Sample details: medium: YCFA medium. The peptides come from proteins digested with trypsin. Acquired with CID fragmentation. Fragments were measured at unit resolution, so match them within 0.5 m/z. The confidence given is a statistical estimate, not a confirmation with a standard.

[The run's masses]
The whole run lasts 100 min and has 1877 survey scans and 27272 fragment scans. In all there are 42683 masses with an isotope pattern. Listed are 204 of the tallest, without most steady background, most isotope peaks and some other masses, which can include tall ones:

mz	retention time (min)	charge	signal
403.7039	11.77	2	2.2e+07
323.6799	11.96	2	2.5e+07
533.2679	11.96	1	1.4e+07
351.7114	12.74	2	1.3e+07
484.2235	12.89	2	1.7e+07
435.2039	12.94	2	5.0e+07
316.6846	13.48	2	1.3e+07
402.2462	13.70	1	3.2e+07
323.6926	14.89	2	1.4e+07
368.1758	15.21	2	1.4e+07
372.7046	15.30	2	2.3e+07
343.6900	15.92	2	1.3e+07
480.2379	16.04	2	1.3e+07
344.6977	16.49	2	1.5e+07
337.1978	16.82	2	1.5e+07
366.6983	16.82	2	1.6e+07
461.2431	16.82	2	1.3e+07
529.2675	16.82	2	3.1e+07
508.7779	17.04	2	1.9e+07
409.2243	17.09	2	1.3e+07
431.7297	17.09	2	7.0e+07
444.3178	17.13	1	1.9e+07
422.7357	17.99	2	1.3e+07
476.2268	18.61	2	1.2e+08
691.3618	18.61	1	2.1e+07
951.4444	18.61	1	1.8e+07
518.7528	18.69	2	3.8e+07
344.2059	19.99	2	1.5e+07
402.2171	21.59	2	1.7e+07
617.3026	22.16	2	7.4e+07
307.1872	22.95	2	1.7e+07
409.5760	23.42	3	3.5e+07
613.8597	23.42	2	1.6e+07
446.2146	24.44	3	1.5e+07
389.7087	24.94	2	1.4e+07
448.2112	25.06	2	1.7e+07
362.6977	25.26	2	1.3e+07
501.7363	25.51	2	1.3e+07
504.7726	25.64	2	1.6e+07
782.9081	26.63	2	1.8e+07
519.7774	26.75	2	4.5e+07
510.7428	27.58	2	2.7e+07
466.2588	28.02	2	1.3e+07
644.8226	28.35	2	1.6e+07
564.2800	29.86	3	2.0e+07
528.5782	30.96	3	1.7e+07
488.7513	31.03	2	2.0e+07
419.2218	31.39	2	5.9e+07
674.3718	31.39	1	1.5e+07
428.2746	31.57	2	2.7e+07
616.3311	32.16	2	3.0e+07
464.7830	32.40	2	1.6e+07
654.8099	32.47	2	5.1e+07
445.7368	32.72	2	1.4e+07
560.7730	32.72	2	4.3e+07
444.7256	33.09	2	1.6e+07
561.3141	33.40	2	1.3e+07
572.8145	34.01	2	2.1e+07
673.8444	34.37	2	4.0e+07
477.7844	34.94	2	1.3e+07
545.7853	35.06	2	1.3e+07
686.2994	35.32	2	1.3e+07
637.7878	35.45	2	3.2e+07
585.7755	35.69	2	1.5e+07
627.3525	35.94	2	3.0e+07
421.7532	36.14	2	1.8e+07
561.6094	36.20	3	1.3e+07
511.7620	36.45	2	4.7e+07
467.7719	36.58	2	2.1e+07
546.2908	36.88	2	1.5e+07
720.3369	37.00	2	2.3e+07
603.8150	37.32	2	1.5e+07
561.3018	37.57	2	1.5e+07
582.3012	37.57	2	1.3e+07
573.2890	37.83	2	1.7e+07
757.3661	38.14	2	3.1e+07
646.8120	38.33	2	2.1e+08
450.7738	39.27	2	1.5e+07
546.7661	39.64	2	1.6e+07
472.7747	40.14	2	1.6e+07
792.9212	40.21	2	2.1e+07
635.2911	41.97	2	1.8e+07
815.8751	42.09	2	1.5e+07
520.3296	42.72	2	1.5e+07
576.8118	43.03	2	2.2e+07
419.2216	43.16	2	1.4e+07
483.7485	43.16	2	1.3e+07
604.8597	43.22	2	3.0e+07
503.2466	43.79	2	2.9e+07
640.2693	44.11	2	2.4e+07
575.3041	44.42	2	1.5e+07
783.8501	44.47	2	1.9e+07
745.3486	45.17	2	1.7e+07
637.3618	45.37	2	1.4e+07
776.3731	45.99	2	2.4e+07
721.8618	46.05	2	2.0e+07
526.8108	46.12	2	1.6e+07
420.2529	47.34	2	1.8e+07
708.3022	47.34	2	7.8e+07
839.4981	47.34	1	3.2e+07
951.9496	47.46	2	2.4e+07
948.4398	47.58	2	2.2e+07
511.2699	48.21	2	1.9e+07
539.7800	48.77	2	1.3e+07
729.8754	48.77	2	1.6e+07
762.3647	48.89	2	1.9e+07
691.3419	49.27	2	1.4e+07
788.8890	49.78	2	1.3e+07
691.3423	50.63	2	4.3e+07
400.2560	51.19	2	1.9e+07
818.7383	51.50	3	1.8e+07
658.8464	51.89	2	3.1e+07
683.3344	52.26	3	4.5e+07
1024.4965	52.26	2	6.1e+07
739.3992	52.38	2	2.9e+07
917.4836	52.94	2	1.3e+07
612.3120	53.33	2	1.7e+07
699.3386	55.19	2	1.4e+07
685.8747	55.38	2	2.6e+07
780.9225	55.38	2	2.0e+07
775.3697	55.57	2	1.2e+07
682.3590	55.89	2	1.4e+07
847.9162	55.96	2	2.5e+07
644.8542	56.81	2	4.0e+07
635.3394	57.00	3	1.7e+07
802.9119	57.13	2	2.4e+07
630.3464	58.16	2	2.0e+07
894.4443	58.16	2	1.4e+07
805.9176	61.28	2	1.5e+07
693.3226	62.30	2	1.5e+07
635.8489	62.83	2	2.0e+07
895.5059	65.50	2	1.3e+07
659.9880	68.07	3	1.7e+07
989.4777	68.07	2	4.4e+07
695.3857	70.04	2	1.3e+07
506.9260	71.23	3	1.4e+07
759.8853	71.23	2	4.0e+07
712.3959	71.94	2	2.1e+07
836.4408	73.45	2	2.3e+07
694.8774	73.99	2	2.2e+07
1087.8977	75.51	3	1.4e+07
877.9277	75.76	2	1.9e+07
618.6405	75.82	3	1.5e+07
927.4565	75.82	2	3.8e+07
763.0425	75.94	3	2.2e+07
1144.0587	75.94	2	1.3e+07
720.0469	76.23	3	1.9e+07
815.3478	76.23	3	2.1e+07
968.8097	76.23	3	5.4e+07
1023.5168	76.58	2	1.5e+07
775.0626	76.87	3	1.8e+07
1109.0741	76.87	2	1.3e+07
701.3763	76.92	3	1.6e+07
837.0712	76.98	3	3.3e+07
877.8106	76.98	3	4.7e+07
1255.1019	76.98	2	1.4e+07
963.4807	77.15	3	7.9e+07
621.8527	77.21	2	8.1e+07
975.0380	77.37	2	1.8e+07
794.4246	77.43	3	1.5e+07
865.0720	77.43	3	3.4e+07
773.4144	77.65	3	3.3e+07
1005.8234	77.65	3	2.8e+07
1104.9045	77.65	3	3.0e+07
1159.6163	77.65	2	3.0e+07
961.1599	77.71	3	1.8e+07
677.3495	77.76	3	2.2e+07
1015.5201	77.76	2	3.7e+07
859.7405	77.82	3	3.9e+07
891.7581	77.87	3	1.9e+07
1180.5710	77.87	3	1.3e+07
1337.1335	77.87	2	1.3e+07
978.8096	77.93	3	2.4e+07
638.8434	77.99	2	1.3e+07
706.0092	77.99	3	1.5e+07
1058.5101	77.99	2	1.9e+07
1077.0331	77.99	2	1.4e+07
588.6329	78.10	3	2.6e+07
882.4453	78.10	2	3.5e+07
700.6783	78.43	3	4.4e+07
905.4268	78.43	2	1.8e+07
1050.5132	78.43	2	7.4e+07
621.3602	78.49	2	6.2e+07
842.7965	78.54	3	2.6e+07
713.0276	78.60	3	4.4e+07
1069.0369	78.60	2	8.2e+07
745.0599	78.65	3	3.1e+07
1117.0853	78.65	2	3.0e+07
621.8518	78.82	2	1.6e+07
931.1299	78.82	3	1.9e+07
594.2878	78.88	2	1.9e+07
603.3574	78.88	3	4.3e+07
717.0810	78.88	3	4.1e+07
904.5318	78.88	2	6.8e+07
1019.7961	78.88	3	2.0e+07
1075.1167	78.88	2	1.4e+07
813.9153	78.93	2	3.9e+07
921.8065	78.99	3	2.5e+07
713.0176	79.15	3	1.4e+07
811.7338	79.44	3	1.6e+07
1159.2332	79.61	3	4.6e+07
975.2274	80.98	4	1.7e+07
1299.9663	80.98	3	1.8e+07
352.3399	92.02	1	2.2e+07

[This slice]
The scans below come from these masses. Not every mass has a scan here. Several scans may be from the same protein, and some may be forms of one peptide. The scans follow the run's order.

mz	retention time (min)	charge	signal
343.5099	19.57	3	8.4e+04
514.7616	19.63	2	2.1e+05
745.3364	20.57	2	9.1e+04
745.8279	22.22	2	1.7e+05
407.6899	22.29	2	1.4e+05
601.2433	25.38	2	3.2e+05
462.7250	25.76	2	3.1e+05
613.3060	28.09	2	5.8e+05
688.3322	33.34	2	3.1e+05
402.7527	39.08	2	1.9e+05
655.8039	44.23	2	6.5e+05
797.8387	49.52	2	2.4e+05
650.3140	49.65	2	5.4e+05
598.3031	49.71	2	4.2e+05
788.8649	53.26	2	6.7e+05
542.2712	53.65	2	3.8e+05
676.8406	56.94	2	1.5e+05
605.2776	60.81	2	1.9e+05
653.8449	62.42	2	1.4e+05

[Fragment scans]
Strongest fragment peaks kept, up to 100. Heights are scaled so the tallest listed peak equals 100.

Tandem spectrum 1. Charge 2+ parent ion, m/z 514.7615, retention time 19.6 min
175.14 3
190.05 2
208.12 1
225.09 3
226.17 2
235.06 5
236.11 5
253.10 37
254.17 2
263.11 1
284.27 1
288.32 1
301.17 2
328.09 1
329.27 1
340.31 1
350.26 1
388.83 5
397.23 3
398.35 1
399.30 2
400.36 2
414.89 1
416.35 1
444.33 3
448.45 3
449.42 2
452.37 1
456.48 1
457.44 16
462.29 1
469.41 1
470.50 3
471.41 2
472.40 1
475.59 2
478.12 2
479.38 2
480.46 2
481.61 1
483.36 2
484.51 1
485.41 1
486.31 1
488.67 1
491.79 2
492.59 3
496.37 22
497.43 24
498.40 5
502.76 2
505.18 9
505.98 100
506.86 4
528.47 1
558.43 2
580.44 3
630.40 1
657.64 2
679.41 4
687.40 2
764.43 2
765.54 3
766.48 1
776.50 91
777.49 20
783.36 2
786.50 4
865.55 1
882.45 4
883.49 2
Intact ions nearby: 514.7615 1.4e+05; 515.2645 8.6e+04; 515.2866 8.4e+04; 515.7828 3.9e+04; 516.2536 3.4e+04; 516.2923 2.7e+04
Candidate: DHPVGNYVK 0.95
Source protein: Beta-galactosidase (SAMN02745229_02533, A0A1M5ZPK9, Butyrivibrio fibrisolvens)
Matched peaks: {"225.09": "a2", "235.06": "b2-H2O", "253.10": "b2", "388.83": "y7^2+", "457.44": "y8^2+", "505.98": "precursor-H2O^2+", "580.44": "y5", "679.41": "y6", "776.50": "y7", "777.49": "y7 13C", "783.36": "b7", "882.45": "b8", "883.49": "b8 13C"}

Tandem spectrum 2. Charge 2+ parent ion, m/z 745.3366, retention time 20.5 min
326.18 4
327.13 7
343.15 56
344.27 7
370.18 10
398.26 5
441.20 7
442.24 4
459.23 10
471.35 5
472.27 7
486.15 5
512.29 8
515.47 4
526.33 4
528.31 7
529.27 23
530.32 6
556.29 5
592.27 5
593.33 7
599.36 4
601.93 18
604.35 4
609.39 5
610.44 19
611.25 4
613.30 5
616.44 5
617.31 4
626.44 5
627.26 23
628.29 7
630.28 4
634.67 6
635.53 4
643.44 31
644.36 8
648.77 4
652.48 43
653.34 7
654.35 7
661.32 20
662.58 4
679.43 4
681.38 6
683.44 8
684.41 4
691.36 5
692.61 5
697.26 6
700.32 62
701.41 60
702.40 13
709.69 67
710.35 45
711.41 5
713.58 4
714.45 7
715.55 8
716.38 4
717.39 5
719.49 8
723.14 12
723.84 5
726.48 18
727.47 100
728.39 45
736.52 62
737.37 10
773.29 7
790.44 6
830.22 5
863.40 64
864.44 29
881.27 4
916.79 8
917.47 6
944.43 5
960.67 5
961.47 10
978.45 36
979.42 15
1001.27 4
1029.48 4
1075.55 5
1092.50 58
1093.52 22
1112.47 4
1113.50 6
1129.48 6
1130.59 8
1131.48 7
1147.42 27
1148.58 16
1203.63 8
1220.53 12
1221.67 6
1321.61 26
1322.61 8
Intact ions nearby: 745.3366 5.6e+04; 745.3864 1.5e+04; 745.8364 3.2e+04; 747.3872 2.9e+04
Candidate: APTQNDYGNGEPAR 0.99
Source protein: Beta-galactosidase (SAMN02745229_02533, A0A1M5ZPK9, Butyrivibrio fibrisolvens)
Matched peaks: {"326.18": "y3-NH3", "343.15": "y3", "370.18": "a4", "398.26": "b4", "472.27": "y4", "529.27": "y5", "530.32": "y5 13C", "599.36": "a6", "601.93": "y11-H2O^2+", "627.26": "b6", "628.29": "b6 13C", "643.44": "y6", "644.36": "y6 13C", "652.48": "y12-H2O^2+", "661.32": "y12^2+", "700.32": "y7", "709.69": "y13^2+", "736.52": "precursor-H2O^2+", "773.29": "b7-NH3", "790.44": "b7", "863.40": "y8", "864.44": "y8 13C", "944.43": "b9-NH3", "961.47": "b9", "978.45": "y9", "979.42": "y9 13C", "1092.50": "y10", "1093.52": "y10 13C", "1129.48": "b11-H2O", "1147.42": "b11", "1148.58": "b11 13C", "1220.53": "y11", "1221.67": "y11 13C", "1321.61": "y12", "1322.61": "y12 13C"}

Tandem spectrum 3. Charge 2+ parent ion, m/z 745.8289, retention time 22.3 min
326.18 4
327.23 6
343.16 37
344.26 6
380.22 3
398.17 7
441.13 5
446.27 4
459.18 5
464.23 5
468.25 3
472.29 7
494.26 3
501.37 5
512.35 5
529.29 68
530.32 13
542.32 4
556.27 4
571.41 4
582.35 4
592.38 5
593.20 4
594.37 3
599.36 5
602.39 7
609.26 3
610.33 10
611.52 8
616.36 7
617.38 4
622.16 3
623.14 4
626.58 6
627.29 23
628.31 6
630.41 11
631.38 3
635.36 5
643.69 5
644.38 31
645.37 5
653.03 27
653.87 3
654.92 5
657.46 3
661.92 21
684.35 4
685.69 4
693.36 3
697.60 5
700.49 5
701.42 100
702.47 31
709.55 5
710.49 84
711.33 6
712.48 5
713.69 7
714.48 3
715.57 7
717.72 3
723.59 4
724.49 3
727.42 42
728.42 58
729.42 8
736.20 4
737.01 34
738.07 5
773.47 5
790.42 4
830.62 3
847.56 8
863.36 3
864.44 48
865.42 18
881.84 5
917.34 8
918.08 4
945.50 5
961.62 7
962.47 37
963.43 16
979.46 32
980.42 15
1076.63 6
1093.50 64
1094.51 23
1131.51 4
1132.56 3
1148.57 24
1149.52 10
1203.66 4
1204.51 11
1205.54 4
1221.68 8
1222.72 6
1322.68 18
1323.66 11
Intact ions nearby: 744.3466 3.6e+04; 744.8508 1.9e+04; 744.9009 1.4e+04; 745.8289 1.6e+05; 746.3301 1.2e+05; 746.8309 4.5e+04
Relative to scan 2, the neutral mass is about 0.98 Da heavier. Recurring here: that scan's b4, b6, b7, y3, y4 and y5.
Candidate: APTQNDYGN[Deamidated]GEPAR 0.99
Source protein: Beta-galactosidase (SAMN02745229_02533, A0A1M5ZPK9, Butyrivibrio fibrisolvens)
Matched peaks: {"326.18": "y3-NH3", "343.16": "y3", "380.22": "b4-H2O", "398.17": "b4", "472.29": "y4", "494.26": "b5-H2O", "529.29": "y5", "530.32": "y5 13C", "599.36": "a6", "609.26": "b6-H2O", "610.33": "b6-NH3", "627.29": "b6", "628.31": "b6 13C", "644.38": "y6", "645.37": "y6 13C", "653.03": "y12-H2O^2+", "661.92": "y12^2+", "684.35": "y7-NH3", "701.42": "y7", "702.47": "y7 13C", "710.49": "y13^2+", "737.01": "precursor-H2O^2+", "790.42": "b7", "864.44": "y8", "865.42": "y8 13C", "945.50": "b9-NH3", "962.47": "b9", "963.43": "b9 13C", "979.46": "y9", "980.42": "y9 13C", "1093.50": "y10", "1094.51": "y10 13C", "1131.51": "b11-NH3", "1132.56": "b11-NH3 13C", "1148.57": "b11", "1149.52": "b11 13C", "1204.51": "y11-NH3", "1205.54": "y11-NH3 13C", "1221.68": "y11", "1222.72": "y11 13C", "1322.68": "y12", "1323.66": "y12 13C"}

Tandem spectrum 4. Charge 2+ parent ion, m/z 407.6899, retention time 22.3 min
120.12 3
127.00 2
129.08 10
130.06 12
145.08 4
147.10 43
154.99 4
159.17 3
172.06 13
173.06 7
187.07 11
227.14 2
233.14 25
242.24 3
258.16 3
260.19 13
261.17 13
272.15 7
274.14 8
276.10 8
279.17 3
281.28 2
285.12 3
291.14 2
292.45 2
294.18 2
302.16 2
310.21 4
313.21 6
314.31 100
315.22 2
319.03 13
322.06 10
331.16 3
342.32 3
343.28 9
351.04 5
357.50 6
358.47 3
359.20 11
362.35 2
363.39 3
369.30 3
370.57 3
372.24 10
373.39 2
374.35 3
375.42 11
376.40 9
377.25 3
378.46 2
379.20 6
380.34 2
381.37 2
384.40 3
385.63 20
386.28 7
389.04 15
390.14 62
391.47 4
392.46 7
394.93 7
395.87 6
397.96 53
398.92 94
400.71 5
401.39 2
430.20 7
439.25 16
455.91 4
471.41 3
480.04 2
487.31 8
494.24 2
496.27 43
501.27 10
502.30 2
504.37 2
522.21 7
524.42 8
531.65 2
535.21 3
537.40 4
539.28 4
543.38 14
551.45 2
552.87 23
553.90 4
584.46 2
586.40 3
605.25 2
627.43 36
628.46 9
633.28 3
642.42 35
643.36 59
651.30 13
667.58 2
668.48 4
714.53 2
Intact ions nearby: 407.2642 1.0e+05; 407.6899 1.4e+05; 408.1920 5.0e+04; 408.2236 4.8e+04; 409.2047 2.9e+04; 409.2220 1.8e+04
Candidate: GNFGYEK 0.90
Source protein: Beta-galactosidase (SAMN02745229_02533, A0A1M5ZPK9, Butyrivibrio fibrisolvens)
Matched peaks: {"120.12": "imm. F", "129.08": "y1-H2O", "130.06": "y1-NH3", "147.10": "y1", "154.99": "b2-NH3", "172.06": "b2", "258.16": "y2-H2O", "276.10": "y2", "291.14": "a3", "302.16": "b3-NH3", "319.03": "b3", "359.20": "b4-NH3", "398.92": "precursor-H2O^2+", "439.25": "y3", "496.27": "y4", "522.21": "b5-NH3", "539.28": "b5", "643.36": "y5", "651.30": "b6-NH3"}

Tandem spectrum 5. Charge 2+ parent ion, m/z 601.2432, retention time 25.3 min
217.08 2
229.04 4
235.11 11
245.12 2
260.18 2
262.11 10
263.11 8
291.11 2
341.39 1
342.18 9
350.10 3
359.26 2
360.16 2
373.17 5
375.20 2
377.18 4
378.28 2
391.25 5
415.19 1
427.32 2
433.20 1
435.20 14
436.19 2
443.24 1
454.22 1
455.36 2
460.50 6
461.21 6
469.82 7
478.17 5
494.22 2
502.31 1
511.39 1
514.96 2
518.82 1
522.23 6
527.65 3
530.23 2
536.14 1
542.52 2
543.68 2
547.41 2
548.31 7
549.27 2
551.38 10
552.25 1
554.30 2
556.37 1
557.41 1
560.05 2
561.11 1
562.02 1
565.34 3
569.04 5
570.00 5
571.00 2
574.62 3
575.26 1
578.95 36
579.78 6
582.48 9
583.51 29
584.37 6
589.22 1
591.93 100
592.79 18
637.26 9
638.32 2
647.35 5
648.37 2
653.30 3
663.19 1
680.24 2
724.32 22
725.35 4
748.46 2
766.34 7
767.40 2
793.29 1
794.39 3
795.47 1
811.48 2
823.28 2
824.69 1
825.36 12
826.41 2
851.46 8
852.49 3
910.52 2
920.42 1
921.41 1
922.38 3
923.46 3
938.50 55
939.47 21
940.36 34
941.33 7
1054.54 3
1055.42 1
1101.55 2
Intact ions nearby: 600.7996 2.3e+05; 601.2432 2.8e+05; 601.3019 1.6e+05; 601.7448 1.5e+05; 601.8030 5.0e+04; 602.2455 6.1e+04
Candidate: FNDTSDMESR 0.90; or FDNTSDMESR 0.10
Two adjacent residues could be the other way round.
Source protein: Beta-galactosidase (SAMN02745229_02533, A0A1M5ZPK9, Butyrivibrio fibrisolvens)
Matched peaks, assuming the first: {"262.11": "y2 or b2", "359.26": "b3-H2O", "360.16": "b3-NH3", "373.17": "y3-H2O", "377.18": "b3", "391.25": "y3", "461.21": "b4-NH3", "478.17": "b4", "522.23": "y4", "565.34": "b5", "591.93": "precursor-H2O^2+", "637.26": "y5", "638.32": "y5 13C", "680.24": "b6", "724.32": "y6", "725.35": "y6 13C", "825.36": "y7", "826.41": "y7 13C", "940.36": "y8", "941.33": "y8 13C", "1054.54": "y9", "1055.42": "y9 13C"}

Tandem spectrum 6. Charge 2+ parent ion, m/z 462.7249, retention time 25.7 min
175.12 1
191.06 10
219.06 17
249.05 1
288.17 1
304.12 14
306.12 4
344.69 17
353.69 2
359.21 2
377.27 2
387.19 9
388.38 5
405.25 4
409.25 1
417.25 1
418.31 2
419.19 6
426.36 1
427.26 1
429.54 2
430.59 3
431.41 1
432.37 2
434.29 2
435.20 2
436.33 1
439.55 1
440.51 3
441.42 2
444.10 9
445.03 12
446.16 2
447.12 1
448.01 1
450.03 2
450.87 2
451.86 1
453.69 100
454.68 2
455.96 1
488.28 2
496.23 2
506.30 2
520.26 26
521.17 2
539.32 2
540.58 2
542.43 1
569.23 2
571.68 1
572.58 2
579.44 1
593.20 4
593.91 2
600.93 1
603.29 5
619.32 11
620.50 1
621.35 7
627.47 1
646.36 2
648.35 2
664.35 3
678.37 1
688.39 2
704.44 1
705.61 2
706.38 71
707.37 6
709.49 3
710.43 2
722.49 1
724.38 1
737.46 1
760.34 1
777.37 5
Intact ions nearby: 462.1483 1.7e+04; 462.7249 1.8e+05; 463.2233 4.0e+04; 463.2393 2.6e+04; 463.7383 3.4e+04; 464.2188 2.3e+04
Candidate: FASVTDER 0.99
Source protein: Beta-galactosidase (SAMN02745229_02533, A0A1M5ZPK9, Butyrivibrio fibrisolvens)
Matched peaks: {"191.06": "a2", "219.06": "b2", "304.12": "y2", "306.12": "b3", "344.69": "y6-H2O^2+", "377.27": "a4", "387.19": "b4-H2O", "405.25": "b4", "419.19": "y3", "453.69": "precursor-H2O^2+", "488.28": "b5-H2O", "520.26": "y4", "521.17": "y4 13C", "603.29": "b6-H2O", "619.32": "y5", "620.50": "y5 13C", "621.35": "b6", "688.39": "y6-H2O", "706.38": "y6", "707.37": "y6 13C", "777.37": "y7"}

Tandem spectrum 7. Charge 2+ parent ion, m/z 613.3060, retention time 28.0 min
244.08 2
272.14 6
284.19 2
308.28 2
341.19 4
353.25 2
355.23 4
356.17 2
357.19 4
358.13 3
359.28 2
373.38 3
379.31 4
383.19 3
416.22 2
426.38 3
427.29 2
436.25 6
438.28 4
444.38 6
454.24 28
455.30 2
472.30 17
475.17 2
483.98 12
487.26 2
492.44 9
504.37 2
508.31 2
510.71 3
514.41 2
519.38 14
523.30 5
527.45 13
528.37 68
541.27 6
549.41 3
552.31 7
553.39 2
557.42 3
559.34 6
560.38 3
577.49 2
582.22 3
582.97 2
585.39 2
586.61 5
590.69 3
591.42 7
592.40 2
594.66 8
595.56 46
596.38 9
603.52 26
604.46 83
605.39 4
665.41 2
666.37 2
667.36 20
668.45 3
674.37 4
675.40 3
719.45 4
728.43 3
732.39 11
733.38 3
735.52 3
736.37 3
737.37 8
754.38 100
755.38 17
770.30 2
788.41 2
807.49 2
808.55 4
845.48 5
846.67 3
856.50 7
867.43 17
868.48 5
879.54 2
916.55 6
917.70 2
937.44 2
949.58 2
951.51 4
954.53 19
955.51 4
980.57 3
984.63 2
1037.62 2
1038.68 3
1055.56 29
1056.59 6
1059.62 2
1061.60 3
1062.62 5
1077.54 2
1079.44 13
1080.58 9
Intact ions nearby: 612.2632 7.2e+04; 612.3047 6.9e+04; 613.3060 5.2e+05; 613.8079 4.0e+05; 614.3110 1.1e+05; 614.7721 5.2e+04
Candidate: AVTSLSDNYQK 0.99
Source protein: Beta-galactosidase (SAMN02745229_02533, A0A1M5ZPK9, Butyrivibrio fibrisolvens)
Matched peaks: {"272.14": "b3", "341.19": "b4-H2O", "438.28": "y3", "454.24": "b5-H2O", "455.30": "b5-H2O 13C", "472.30": "b5", "519.38": "y9-H2O^2+", "528.37": "y9^2+", "541.27": "b6-H2O", "552.31": "y4", "553.39": "y4 13C", "559.34": "b6", "604.46": "precursor-H2O^2+", "667.36": "y5", "668.45": "y5 13C", "674.37": "b7", "736.37": "y6-H2O", "737.37": "y6-NH3", "754.38": "y6", "755.38": "y6 13C", "788.41": "b8", "867.43": "y7", "868.48": "y7 13C", "951.51": "b9", "954.53": "y8", "955.51": "y8 13C", "1037.62": "y9-H2O", "1055.56": "y9", "1056.59": "y9 13C", "1061.60": "b10-H2O", "1079.44": "b10", "1080.58": "b10 13C"}

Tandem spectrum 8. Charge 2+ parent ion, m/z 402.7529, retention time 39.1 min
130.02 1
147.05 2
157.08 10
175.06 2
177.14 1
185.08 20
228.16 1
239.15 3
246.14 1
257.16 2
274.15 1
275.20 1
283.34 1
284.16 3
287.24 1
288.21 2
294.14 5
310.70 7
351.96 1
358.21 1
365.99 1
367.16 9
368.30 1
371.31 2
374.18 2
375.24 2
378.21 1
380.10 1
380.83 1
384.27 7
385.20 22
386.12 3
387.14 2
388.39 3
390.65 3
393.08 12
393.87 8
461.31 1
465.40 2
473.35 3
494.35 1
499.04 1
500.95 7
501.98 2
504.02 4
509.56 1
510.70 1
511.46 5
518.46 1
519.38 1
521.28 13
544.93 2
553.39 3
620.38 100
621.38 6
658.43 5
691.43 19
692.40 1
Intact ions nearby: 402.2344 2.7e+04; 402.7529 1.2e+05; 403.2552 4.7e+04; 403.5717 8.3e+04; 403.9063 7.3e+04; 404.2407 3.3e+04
Candidate: LAVQVFK 0.95
Source protein: Beta-galactosidase (SAMN02745229_02533, A0A1M5ZPK9, Butyrivibrio fibrisolvens)
Matched peaks: {"157.08": "a2", "185.08": "b2", "284.16": "b3", "294.14": "y2", "310.70": "y5^2+", "375.24": "y3-H2O", "384.27": "a4", "393.08": "y3", "521.28": "y4", "620.38": "y5", "621.38": "y5 13C", "658.43": "b6", "691.43": "y6", "692.40": "y6 13C"}

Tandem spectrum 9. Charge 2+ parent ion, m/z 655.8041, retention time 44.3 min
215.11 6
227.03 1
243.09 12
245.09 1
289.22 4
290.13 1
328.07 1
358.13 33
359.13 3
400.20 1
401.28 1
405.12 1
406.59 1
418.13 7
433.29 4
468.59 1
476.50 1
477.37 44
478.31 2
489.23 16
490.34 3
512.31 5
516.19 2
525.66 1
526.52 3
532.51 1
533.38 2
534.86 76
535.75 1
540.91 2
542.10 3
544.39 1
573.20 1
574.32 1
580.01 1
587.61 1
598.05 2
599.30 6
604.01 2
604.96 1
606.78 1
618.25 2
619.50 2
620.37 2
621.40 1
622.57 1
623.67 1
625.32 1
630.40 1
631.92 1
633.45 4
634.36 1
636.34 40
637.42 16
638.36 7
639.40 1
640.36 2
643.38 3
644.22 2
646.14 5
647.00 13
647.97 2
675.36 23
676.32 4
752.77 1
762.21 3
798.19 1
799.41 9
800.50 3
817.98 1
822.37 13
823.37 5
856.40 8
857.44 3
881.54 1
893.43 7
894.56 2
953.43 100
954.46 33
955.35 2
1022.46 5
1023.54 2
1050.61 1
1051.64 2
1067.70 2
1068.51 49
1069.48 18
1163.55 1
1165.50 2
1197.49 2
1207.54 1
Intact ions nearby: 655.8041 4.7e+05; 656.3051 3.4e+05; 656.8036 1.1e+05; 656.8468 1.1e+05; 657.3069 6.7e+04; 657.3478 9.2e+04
Candidate: LEDPGYFAENR 0.99
Source protein: Beta-galactosidase (SAMN02745229_02533, A0A1M5ZPK9, Butyrivibrio fibrisolvens)
Matched peaks: {"215.11": "a2", "243.09": "b2", "289.22": "y2", "358.13": "b3", "359.13": "b3 13C", "418.13": "y3", "477.37": "y8^2+", "489.23": "y4", "490.34": "y4 13C", "512.31": "b5", "534.86": "y9^2+", "599.30": "y10^2+", "636.34": "y5", "637.42": "y5 13C", "647.00": "precursor-H2O^2+", "675.36": "b6", "676.32": "b6 13C", "799.41": "y6", "800.50": "y6 13C", "822.37": "b7", "823.37": "b7 13C", "856.40": "y7", "857.44": "y7 13C", "893.43": "b8", "894.56": "b8 13C", "953.43": "y8", "954.46": "y8 13C", "1022.46": "b9", "1023.54": "b9 13C", "1068.51": "y9", "1069.48": "y9 13C"}

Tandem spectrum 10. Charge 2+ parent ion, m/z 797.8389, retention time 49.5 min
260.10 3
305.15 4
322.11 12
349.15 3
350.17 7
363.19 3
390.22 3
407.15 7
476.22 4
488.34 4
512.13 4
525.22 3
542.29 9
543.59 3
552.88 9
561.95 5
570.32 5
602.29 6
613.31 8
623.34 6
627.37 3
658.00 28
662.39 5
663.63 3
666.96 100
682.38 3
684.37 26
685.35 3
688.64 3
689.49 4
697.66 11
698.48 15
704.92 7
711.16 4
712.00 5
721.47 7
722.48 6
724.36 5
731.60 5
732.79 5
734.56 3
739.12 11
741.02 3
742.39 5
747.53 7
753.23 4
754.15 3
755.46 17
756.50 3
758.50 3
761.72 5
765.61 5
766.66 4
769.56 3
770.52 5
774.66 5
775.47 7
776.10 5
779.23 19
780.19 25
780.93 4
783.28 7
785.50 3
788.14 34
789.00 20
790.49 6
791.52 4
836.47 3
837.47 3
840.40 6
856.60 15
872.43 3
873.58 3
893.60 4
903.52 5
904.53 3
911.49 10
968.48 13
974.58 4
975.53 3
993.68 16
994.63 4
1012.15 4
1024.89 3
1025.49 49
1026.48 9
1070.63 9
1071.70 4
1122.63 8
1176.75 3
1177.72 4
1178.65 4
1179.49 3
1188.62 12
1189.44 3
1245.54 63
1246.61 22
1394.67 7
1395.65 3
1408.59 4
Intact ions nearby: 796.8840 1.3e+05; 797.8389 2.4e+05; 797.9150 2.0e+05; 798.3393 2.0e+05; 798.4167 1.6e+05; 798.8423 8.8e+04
Candidate: WYGYGPEETYSDK 0.99
Source protein: Beta-galactosidase (SAMN02745229_02533, A0A1M5ZPK9, Butyrivibrio fibrisolvens)
Matched peaks: {"322.11": "a2", "349.15": "y3", "350.17": "b2", "407.15": "b3", "542.29": "a4", "570.32": "b4", "613.31": "y5", "623.34": "y11^2+", "627.37": "b5", "742.39": "y6", "968.48": "y8", "1025.49": "y9", "1026.48": "y9 13C", "1188.62": "y10", "1189.44": "y10 13C", "1245.54": "y11", "1408.59": "y12"}

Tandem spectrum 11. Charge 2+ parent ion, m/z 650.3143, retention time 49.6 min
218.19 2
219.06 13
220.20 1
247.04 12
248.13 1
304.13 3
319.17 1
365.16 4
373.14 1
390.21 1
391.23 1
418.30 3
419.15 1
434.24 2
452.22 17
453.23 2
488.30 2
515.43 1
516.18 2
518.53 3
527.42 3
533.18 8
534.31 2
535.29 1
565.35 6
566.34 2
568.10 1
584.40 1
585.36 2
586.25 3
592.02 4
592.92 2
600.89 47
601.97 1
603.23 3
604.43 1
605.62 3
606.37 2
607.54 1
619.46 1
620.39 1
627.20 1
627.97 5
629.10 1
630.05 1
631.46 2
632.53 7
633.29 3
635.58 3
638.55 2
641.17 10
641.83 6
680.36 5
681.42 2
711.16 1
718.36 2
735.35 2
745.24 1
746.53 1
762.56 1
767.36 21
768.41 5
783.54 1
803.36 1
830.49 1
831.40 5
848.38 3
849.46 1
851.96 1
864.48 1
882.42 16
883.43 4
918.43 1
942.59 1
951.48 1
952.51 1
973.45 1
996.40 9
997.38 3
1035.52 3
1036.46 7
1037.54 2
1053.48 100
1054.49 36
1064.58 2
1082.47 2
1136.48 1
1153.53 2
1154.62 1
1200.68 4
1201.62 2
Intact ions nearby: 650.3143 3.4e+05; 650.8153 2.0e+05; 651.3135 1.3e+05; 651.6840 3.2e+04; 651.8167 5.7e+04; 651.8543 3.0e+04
Candidate: VFGNDSDISFAK 0.99
Source protein: Beta-galactosidase (SAMN02745229_02533, A0A1M5ZPK9, Butyrivibrio fibrisolvens)
Matched peaks: {"218.19": "y2", "219.06": "a2", "247.04": "b2", "304.13": "b3", "365.16": "y3", "418.30": "b4", "419.15": "b4 13C", "452.22": "y4", "453.23": "y4 13C", "527.42": "y10^2+", "533.18": "b5", "534.31": "b5 13C", "565.35": "y5", "566.34": "y5 13C", "600.89": "y11^2+", "603.23": "b6-NH3", "641.17": "precursor-H2O^2+", "680.36": "y6", "681.42": "y6 13C", "735.35": "b7", "767.36": "y7", "768.41": "y7 13C", "831.40": "b8-NH3", "848.38": "b8", "849.46": "b8 13C", "882.42": "y8", "883.43": "y8 13C", "996.40": "y9", "997.38": "y9 13C", "1035.52": "y10-H2O", "1036.46": "y10-NH3", "1037.54": "y10-NH3 13C", "1053.48": "y10", "1054.49": "y10 13C", "1153.53": "b11", "1154.62": "b11 13C", "1200.68": "y11", "1201.62": "y11 13C"}

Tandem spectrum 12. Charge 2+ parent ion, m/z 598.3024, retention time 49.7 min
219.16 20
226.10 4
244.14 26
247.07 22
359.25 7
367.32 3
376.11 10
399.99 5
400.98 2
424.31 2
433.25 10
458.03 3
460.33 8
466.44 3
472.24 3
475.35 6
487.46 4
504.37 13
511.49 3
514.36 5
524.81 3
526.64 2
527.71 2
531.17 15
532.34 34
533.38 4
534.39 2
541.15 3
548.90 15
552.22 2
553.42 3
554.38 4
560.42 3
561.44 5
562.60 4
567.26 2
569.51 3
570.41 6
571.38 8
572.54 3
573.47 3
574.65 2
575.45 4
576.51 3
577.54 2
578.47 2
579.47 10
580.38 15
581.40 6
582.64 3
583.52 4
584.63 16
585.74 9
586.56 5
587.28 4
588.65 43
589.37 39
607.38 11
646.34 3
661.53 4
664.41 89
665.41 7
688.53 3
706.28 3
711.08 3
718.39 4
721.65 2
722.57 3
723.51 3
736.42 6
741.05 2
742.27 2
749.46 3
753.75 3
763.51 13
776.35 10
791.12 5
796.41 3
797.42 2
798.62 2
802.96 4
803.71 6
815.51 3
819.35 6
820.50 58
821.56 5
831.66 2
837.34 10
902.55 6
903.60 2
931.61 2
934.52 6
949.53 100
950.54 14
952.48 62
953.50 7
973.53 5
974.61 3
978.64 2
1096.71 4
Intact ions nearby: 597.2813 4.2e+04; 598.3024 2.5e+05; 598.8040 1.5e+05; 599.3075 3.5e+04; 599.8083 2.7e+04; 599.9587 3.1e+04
Candidate: VFEGVGFTDPK 0.99
Source protein: Beta-galactosidase (SAMN02745229_02533, A0A1M5ZPK9, Butyrivibrio fibrisolvens)
Matched peaks: {"219.16": "a2", "244.14": "y2", "247.07": "b2", "359.25": "y3", "376.11": "b3", "433.25": "b4", "460.33": "y4", "504.37": "a5", "514.36": "b5-H2O", "532.34": "b5", "533.38": "b5 13C", "548.90": "y10^2+", "571.38": "b6-H2O", "572.54": "b6-H2O 13C", "607.38": "y5", "646.34": "y6-H2O", "664.41": "y6", "665.41": "y6 13C", "718.39": "b7-H2O", "736.42": "b7", "763.51": "y7", "820.50": "y8", "821.56": "y8 13C", "837.34": "b8", "931.61": "y9-H2O", "934.52": "b9-H2O", "949.53": "y9", "950.54": "y9 13C", "952.48": "b9", "953.50": "b9 13C"}

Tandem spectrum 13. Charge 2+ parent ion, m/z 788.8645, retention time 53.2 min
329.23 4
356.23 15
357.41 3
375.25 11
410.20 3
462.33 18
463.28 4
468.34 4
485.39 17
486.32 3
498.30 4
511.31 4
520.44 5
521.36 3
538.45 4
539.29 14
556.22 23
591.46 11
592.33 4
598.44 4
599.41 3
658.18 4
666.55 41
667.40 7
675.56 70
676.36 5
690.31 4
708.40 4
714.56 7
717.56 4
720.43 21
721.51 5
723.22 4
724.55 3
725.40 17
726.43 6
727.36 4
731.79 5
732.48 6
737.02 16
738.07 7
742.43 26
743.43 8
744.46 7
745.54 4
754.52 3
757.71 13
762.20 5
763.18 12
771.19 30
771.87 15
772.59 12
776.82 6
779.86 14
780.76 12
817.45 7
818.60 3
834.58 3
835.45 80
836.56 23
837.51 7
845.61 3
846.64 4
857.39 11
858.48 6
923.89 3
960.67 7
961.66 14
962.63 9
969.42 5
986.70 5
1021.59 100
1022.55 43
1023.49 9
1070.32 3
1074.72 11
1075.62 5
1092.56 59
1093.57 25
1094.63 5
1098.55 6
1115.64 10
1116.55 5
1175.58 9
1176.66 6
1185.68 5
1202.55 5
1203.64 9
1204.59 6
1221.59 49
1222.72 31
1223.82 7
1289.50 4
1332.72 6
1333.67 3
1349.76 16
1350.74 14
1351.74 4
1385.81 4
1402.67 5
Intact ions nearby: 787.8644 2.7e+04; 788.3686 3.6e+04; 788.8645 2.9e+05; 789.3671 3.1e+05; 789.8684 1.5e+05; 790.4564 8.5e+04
Candidate: NLQEAWDEESSLR 0.99
Source protein: Beta-galactosidase (SAMN02745229_02533, A0A1M5ZPK9, Butyrivibrio fibrisolvens)
Matched peaks: {"356.23": "b3", "357.41": "b3 13C", "375.25": "y3", "462.33": "y4", "463.28": "y4 13C", "468.34": "b4-NH3", "485.39": "b4", "486.32": "b4 13C", "511.31": "y8^2+", "539.29": "b5-NH3", "556.22": "b5", "591.46": "y5", "592.33": "y5 13C", "666.55": "y11-H2O^2+", "675.56": "y11^2+", "720.43": "y6", "721.51": "y6 13C", "725.40": "b6-NH3", "726.43": "b6-NH3 13C", "742.43": "b6", "743.43": "b6 13C", "779.86": "precursor-H2O^2+", "817.45": "y7-H2O", "818.60": "y7-H2O 13C", "835.45": "y7", "836.56": "y7 13C", "857.39": "b7", "858.48": "b7 13C", "969.42": "b8-NH3", "1021.59": "y8", "1022.55": "y8 13C", "1092.56": "y9", "1093.57": "y9 13C", "1098.55": "b9-NH3", "1115.64": "b9", "1116.55": "b9 13C", "1202.55": "b10", "1203.64": "y10-H2O", "1221.59": "y10", "1222.72": "y10 13C", "1289.50": "b11", "1332.72": "y11-NH3", "1333.67": "y11-NH3 13C", "1349.76": "y11", "1350.74": "y11 13C", "1402.67": "b12"}

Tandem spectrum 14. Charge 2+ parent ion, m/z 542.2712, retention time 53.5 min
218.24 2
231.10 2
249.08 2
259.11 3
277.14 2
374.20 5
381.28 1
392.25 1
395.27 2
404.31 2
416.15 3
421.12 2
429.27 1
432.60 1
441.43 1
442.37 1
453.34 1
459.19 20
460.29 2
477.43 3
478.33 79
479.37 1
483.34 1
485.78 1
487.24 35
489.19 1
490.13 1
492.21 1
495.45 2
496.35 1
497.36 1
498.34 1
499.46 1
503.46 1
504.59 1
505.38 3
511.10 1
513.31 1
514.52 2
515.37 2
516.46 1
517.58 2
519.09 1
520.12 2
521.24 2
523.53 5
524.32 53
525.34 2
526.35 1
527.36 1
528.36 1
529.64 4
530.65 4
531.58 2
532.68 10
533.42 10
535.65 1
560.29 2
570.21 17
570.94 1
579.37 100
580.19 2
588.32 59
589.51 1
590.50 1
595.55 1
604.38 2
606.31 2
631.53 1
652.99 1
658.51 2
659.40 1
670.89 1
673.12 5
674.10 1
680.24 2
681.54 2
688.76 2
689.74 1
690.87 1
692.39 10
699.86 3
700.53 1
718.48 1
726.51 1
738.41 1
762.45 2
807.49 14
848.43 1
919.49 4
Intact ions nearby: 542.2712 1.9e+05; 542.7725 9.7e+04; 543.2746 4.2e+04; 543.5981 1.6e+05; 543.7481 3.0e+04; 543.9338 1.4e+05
Candidate: EFDLTPYAK 0.99
Source protein: Beta-galactosidase (SAMN02745229_02533, A0A1M5ZPK9, Butyrivibrio fibrisolvens)
Matched peaks: {"249.08": "a2", "259.11": "b2-H2O", "374.20": "b3-H2O", "395.27": "y7-H2O^2+", "404.31": "y7^2+", "478.33": "y4", "479.37": "y4 13C", "487.24": "b4-H2O", "505.38": "b4", "533.42": "precursor-H2O^2+", "579.37": "y5", "580.19": "y5 13C", "588.32": "b5-H2O", "589.51": "b5-H2O 13C", "606.31": "b5", "692.39": "y6", "807.49": "y7", "919.49": "b8-H2O"}

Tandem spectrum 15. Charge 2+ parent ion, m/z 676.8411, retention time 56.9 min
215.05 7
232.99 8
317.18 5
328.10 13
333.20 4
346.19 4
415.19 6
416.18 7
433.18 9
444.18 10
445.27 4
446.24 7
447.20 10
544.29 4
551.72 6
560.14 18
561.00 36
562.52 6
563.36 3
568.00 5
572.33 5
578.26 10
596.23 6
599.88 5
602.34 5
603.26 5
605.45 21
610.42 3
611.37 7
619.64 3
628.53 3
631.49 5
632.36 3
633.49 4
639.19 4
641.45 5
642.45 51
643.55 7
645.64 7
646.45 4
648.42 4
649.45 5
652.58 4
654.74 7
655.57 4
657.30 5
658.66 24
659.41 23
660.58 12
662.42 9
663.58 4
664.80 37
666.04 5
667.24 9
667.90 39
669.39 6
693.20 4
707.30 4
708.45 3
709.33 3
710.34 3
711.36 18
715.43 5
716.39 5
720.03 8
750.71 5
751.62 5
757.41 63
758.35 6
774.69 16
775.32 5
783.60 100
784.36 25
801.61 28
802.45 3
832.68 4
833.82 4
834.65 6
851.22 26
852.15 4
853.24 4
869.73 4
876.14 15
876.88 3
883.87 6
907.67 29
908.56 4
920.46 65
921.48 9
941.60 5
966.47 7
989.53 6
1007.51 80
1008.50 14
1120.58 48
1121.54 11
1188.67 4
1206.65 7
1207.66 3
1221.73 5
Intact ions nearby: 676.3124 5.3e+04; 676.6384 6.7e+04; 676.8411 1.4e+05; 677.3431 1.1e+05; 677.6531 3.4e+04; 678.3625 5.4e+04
Candidate: MTLSYDPVEGLK 0.99
Source protein: Beta-galactosidase (SAMN02745229_02533, A0A1M5ZPK9, Butyrivibrio fibrisolvens)
Matched peaks: {"215.05": "b2-H2O", "317.18": "y3", "328.10": "b3-H2O", "346.19": "b3", "415.19": "b4-H2O", "433.18": "b4", "446.24": "y4", "561.00": "y10^2+", "578.26": "b5-H2O", "596.23": "b5", "642.45": "y6", "643.55": "y6 13C", "667.90": "precursor-H2O^2+", "693.20": "b6-H2O", "711.36": "b6", "757.41": "y7", "758.35": "y7 13C", "920.46": "y8", "921.48": "y8 13C", "989.53": "y9-H2O", "1007.51": "y9", "1008.50": "y9 13C", "1120.58": "y10", "1121.54": "y10 13C", "1206.65": "b11", "1207.66": "b11 13C", "1221.73": "y11"}

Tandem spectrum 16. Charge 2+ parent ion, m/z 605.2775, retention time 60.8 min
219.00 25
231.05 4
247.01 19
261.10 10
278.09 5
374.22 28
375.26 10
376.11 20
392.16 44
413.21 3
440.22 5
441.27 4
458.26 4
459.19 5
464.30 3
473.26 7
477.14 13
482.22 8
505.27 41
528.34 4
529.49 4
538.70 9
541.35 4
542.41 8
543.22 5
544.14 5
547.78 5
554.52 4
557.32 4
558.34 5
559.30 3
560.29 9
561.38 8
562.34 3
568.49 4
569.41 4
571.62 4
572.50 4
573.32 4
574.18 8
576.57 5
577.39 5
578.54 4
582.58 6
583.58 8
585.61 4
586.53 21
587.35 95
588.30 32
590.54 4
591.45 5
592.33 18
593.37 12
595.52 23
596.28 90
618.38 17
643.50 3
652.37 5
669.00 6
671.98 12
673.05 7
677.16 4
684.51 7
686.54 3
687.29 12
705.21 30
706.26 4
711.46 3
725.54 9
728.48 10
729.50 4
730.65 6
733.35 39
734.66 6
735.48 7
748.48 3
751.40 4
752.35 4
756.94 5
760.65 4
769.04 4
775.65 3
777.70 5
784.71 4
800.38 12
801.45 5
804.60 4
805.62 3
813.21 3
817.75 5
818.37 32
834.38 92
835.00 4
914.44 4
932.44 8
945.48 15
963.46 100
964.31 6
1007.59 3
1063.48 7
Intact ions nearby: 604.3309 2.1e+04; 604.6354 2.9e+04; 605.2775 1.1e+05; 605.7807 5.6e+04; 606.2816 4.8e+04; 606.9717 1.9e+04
Candidate: DMETDIINMK 0.99
Source protein: Beta-galactosidase (SAMN02745229_02533, A0A1M5ZPK9, Butyrivibrio fibrisolvens)
Matched peaks: {"219.00": "a2", "247.01": "b2", "261.10": "y2-NH3", "278.09": "y2", "374.22": "y3-H2O", "375.26": "y3-H2O 13C", "376.11": "b3", "392.16": "y3", "459.19": "b4-H2O", "477.14": "b4", "482.22": "y8^2+", "505.27": "y4", "538.70": "y9-H2O^2+", "574.18": "b5-H2O", "596.28": "precursor-H2O^2+", "618.38": "y5", "687.29": "b6-H2O", "705.21": "b6", "706.26": "b6 13C", "733.35": "y6", "800.38": "b7-H2O", "801.45": "b7-H2O 13C", "818.37": "b7", "834.38": "y7", "914.44": "b8-H2O", "932.44": "b8", "945.48": "y8-H2O", "963.46": "y8", "964.31": "y8 13C", "1063.48": "b9"}

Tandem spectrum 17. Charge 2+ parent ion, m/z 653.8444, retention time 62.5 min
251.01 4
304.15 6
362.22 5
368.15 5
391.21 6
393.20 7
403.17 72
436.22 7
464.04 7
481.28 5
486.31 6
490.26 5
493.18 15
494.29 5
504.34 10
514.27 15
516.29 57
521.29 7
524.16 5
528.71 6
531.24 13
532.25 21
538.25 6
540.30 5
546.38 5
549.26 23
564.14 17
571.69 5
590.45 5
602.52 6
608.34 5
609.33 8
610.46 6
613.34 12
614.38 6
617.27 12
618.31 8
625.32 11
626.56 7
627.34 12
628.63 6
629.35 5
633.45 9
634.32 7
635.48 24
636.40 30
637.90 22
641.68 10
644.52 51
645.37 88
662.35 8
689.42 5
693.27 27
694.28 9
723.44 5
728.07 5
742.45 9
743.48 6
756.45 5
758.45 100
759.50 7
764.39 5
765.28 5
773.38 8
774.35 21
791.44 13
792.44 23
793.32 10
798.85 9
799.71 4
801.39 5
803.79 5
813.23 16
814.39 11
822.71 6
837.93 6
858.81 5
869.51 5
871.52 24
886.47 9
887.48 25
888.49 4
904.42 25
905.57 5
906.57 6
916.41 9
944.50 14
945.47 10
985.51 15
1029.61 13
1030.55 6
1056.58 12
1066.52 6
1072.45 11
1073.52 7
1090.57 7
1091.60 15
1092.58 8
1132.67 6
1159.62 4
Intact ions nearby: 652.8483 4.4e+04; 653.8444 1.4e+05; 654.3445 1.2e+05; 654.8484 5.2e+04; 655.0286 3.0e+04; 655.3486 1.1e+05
Candidate: YSANLLELPMR 0.99
Source protein: Beta-galactosidase (SAMN02745229_02533, A0A1M5ZPK9, Butyrivibrio fibrisolvens)
Matched peaks: {"251.01": "b2", "304.15": "b3-H2O", "403.17": "y3", "436.22": "b4", "493.18": "y8^2+", "516.29": "y4", "521.29": "a5", "531.24": "b5-H2O", "532.25": "b5-NH3", "549.26": "b5", "627.34": "y5-H2O", "644.52": "precursor-H2O^2+", "645.37": "y5", "662.35": "b6", "758.45": "y6", "759.50": "y6 13C", "773.38": "b7-H2O", "774.35": "b7-NH3", "791.44": "b7", "871.52": "y7", "886.47": "b8-H2O", "887.48": "b8-NH3", "888.49": "b8-NH3 13C", "904.42": "b8", "905.57": "b8 13C", "985.51": "y8", "1056.58": "y9", "1132.67": "b10"}

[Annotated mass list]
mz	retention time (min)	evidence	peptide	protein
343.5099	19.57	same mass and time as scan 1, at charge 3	DHPVGNYVK	Beta-galactosidase (A0A1M5ZPK9)
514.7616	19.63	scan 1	DHPVGNYVK	Beta-galactosidase (A0A1M5ZPK9)
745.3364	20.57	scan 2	APTQNDYGNGEPAR	Beta-galactosidase (A0A1M5ZPK9)
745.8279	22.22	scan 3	APTQNDYGN[Deamidated]GEPAR	Beta-galactosidase (A0A1M5ZPK9)
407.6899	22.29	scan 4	GNFGYEK	Beta-galactosidase (A0A1M5ZPK9)
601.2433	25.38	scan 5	FNDTSDMESR	Beta-galactosidase (A0A1M5ZPK9)
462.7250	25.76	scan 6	FASVTDER	Beta-galactosidase (A0A1M5ZPK9)
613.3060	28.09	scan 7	AVTSLSDNYQK	Beta-galactosidase (A0A1M5ZPK9)
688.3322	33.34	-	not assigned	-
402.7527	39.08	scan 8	LAVQVFK	Beta-galactosidase (A0A1M5ZPK9)
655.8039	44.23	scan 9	LEDPGYFAENR	Beta-galactosidase (A0A1M5ZPK9)
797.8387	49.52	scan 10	WYGYGPEETYSDK	Beta-galactosidase (A0A1M5ZPK9)
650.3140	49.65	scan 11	VFGNDSDISFAK	Beta-galactosidase (A0A1M5ZPK9)
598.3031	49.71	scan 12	VFEGVGFTDPK	Beta-galactosidase (A0A1M5ZPK9)
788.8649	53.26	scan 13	NLQEAWDEESSLR	Beta-galactosidase (A0A1M5ZPK9)
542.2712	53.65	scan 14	EFDLTPYAK	Beta-galactosidase (A0A1M5ZPK9)
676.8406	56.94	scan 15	MTLSYDPVEGLK	Beta-galactosidase (A0A1M5ZPK9)
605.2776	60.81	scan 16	DMETDIINMK	Beta-galactosidase (A0A1M5ZPK9)
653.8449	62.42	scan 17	YSANLLELPMR	Beta-galactosidase (A0A1M5ZPK9)

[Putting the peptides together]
- Scans 1, 2, 3, 4, 5, 6, 7, 8, 9, 10, 11, 12, 13, 14, 15, 16 and 17: 16 peptides of Beta-galactosidase (SAMN02745229_02533, A0A1M5ZPK9, Butyrivibrio fibrisolvens). These scans cover residues 2-19, 31-43, 54-64, 116-124, 168-176, 183-189, 227-237, 291-301, 392-401, 526-535, 777-788, 840-853, 922-933, 953-965 and 999-1006 of its 1089 residues.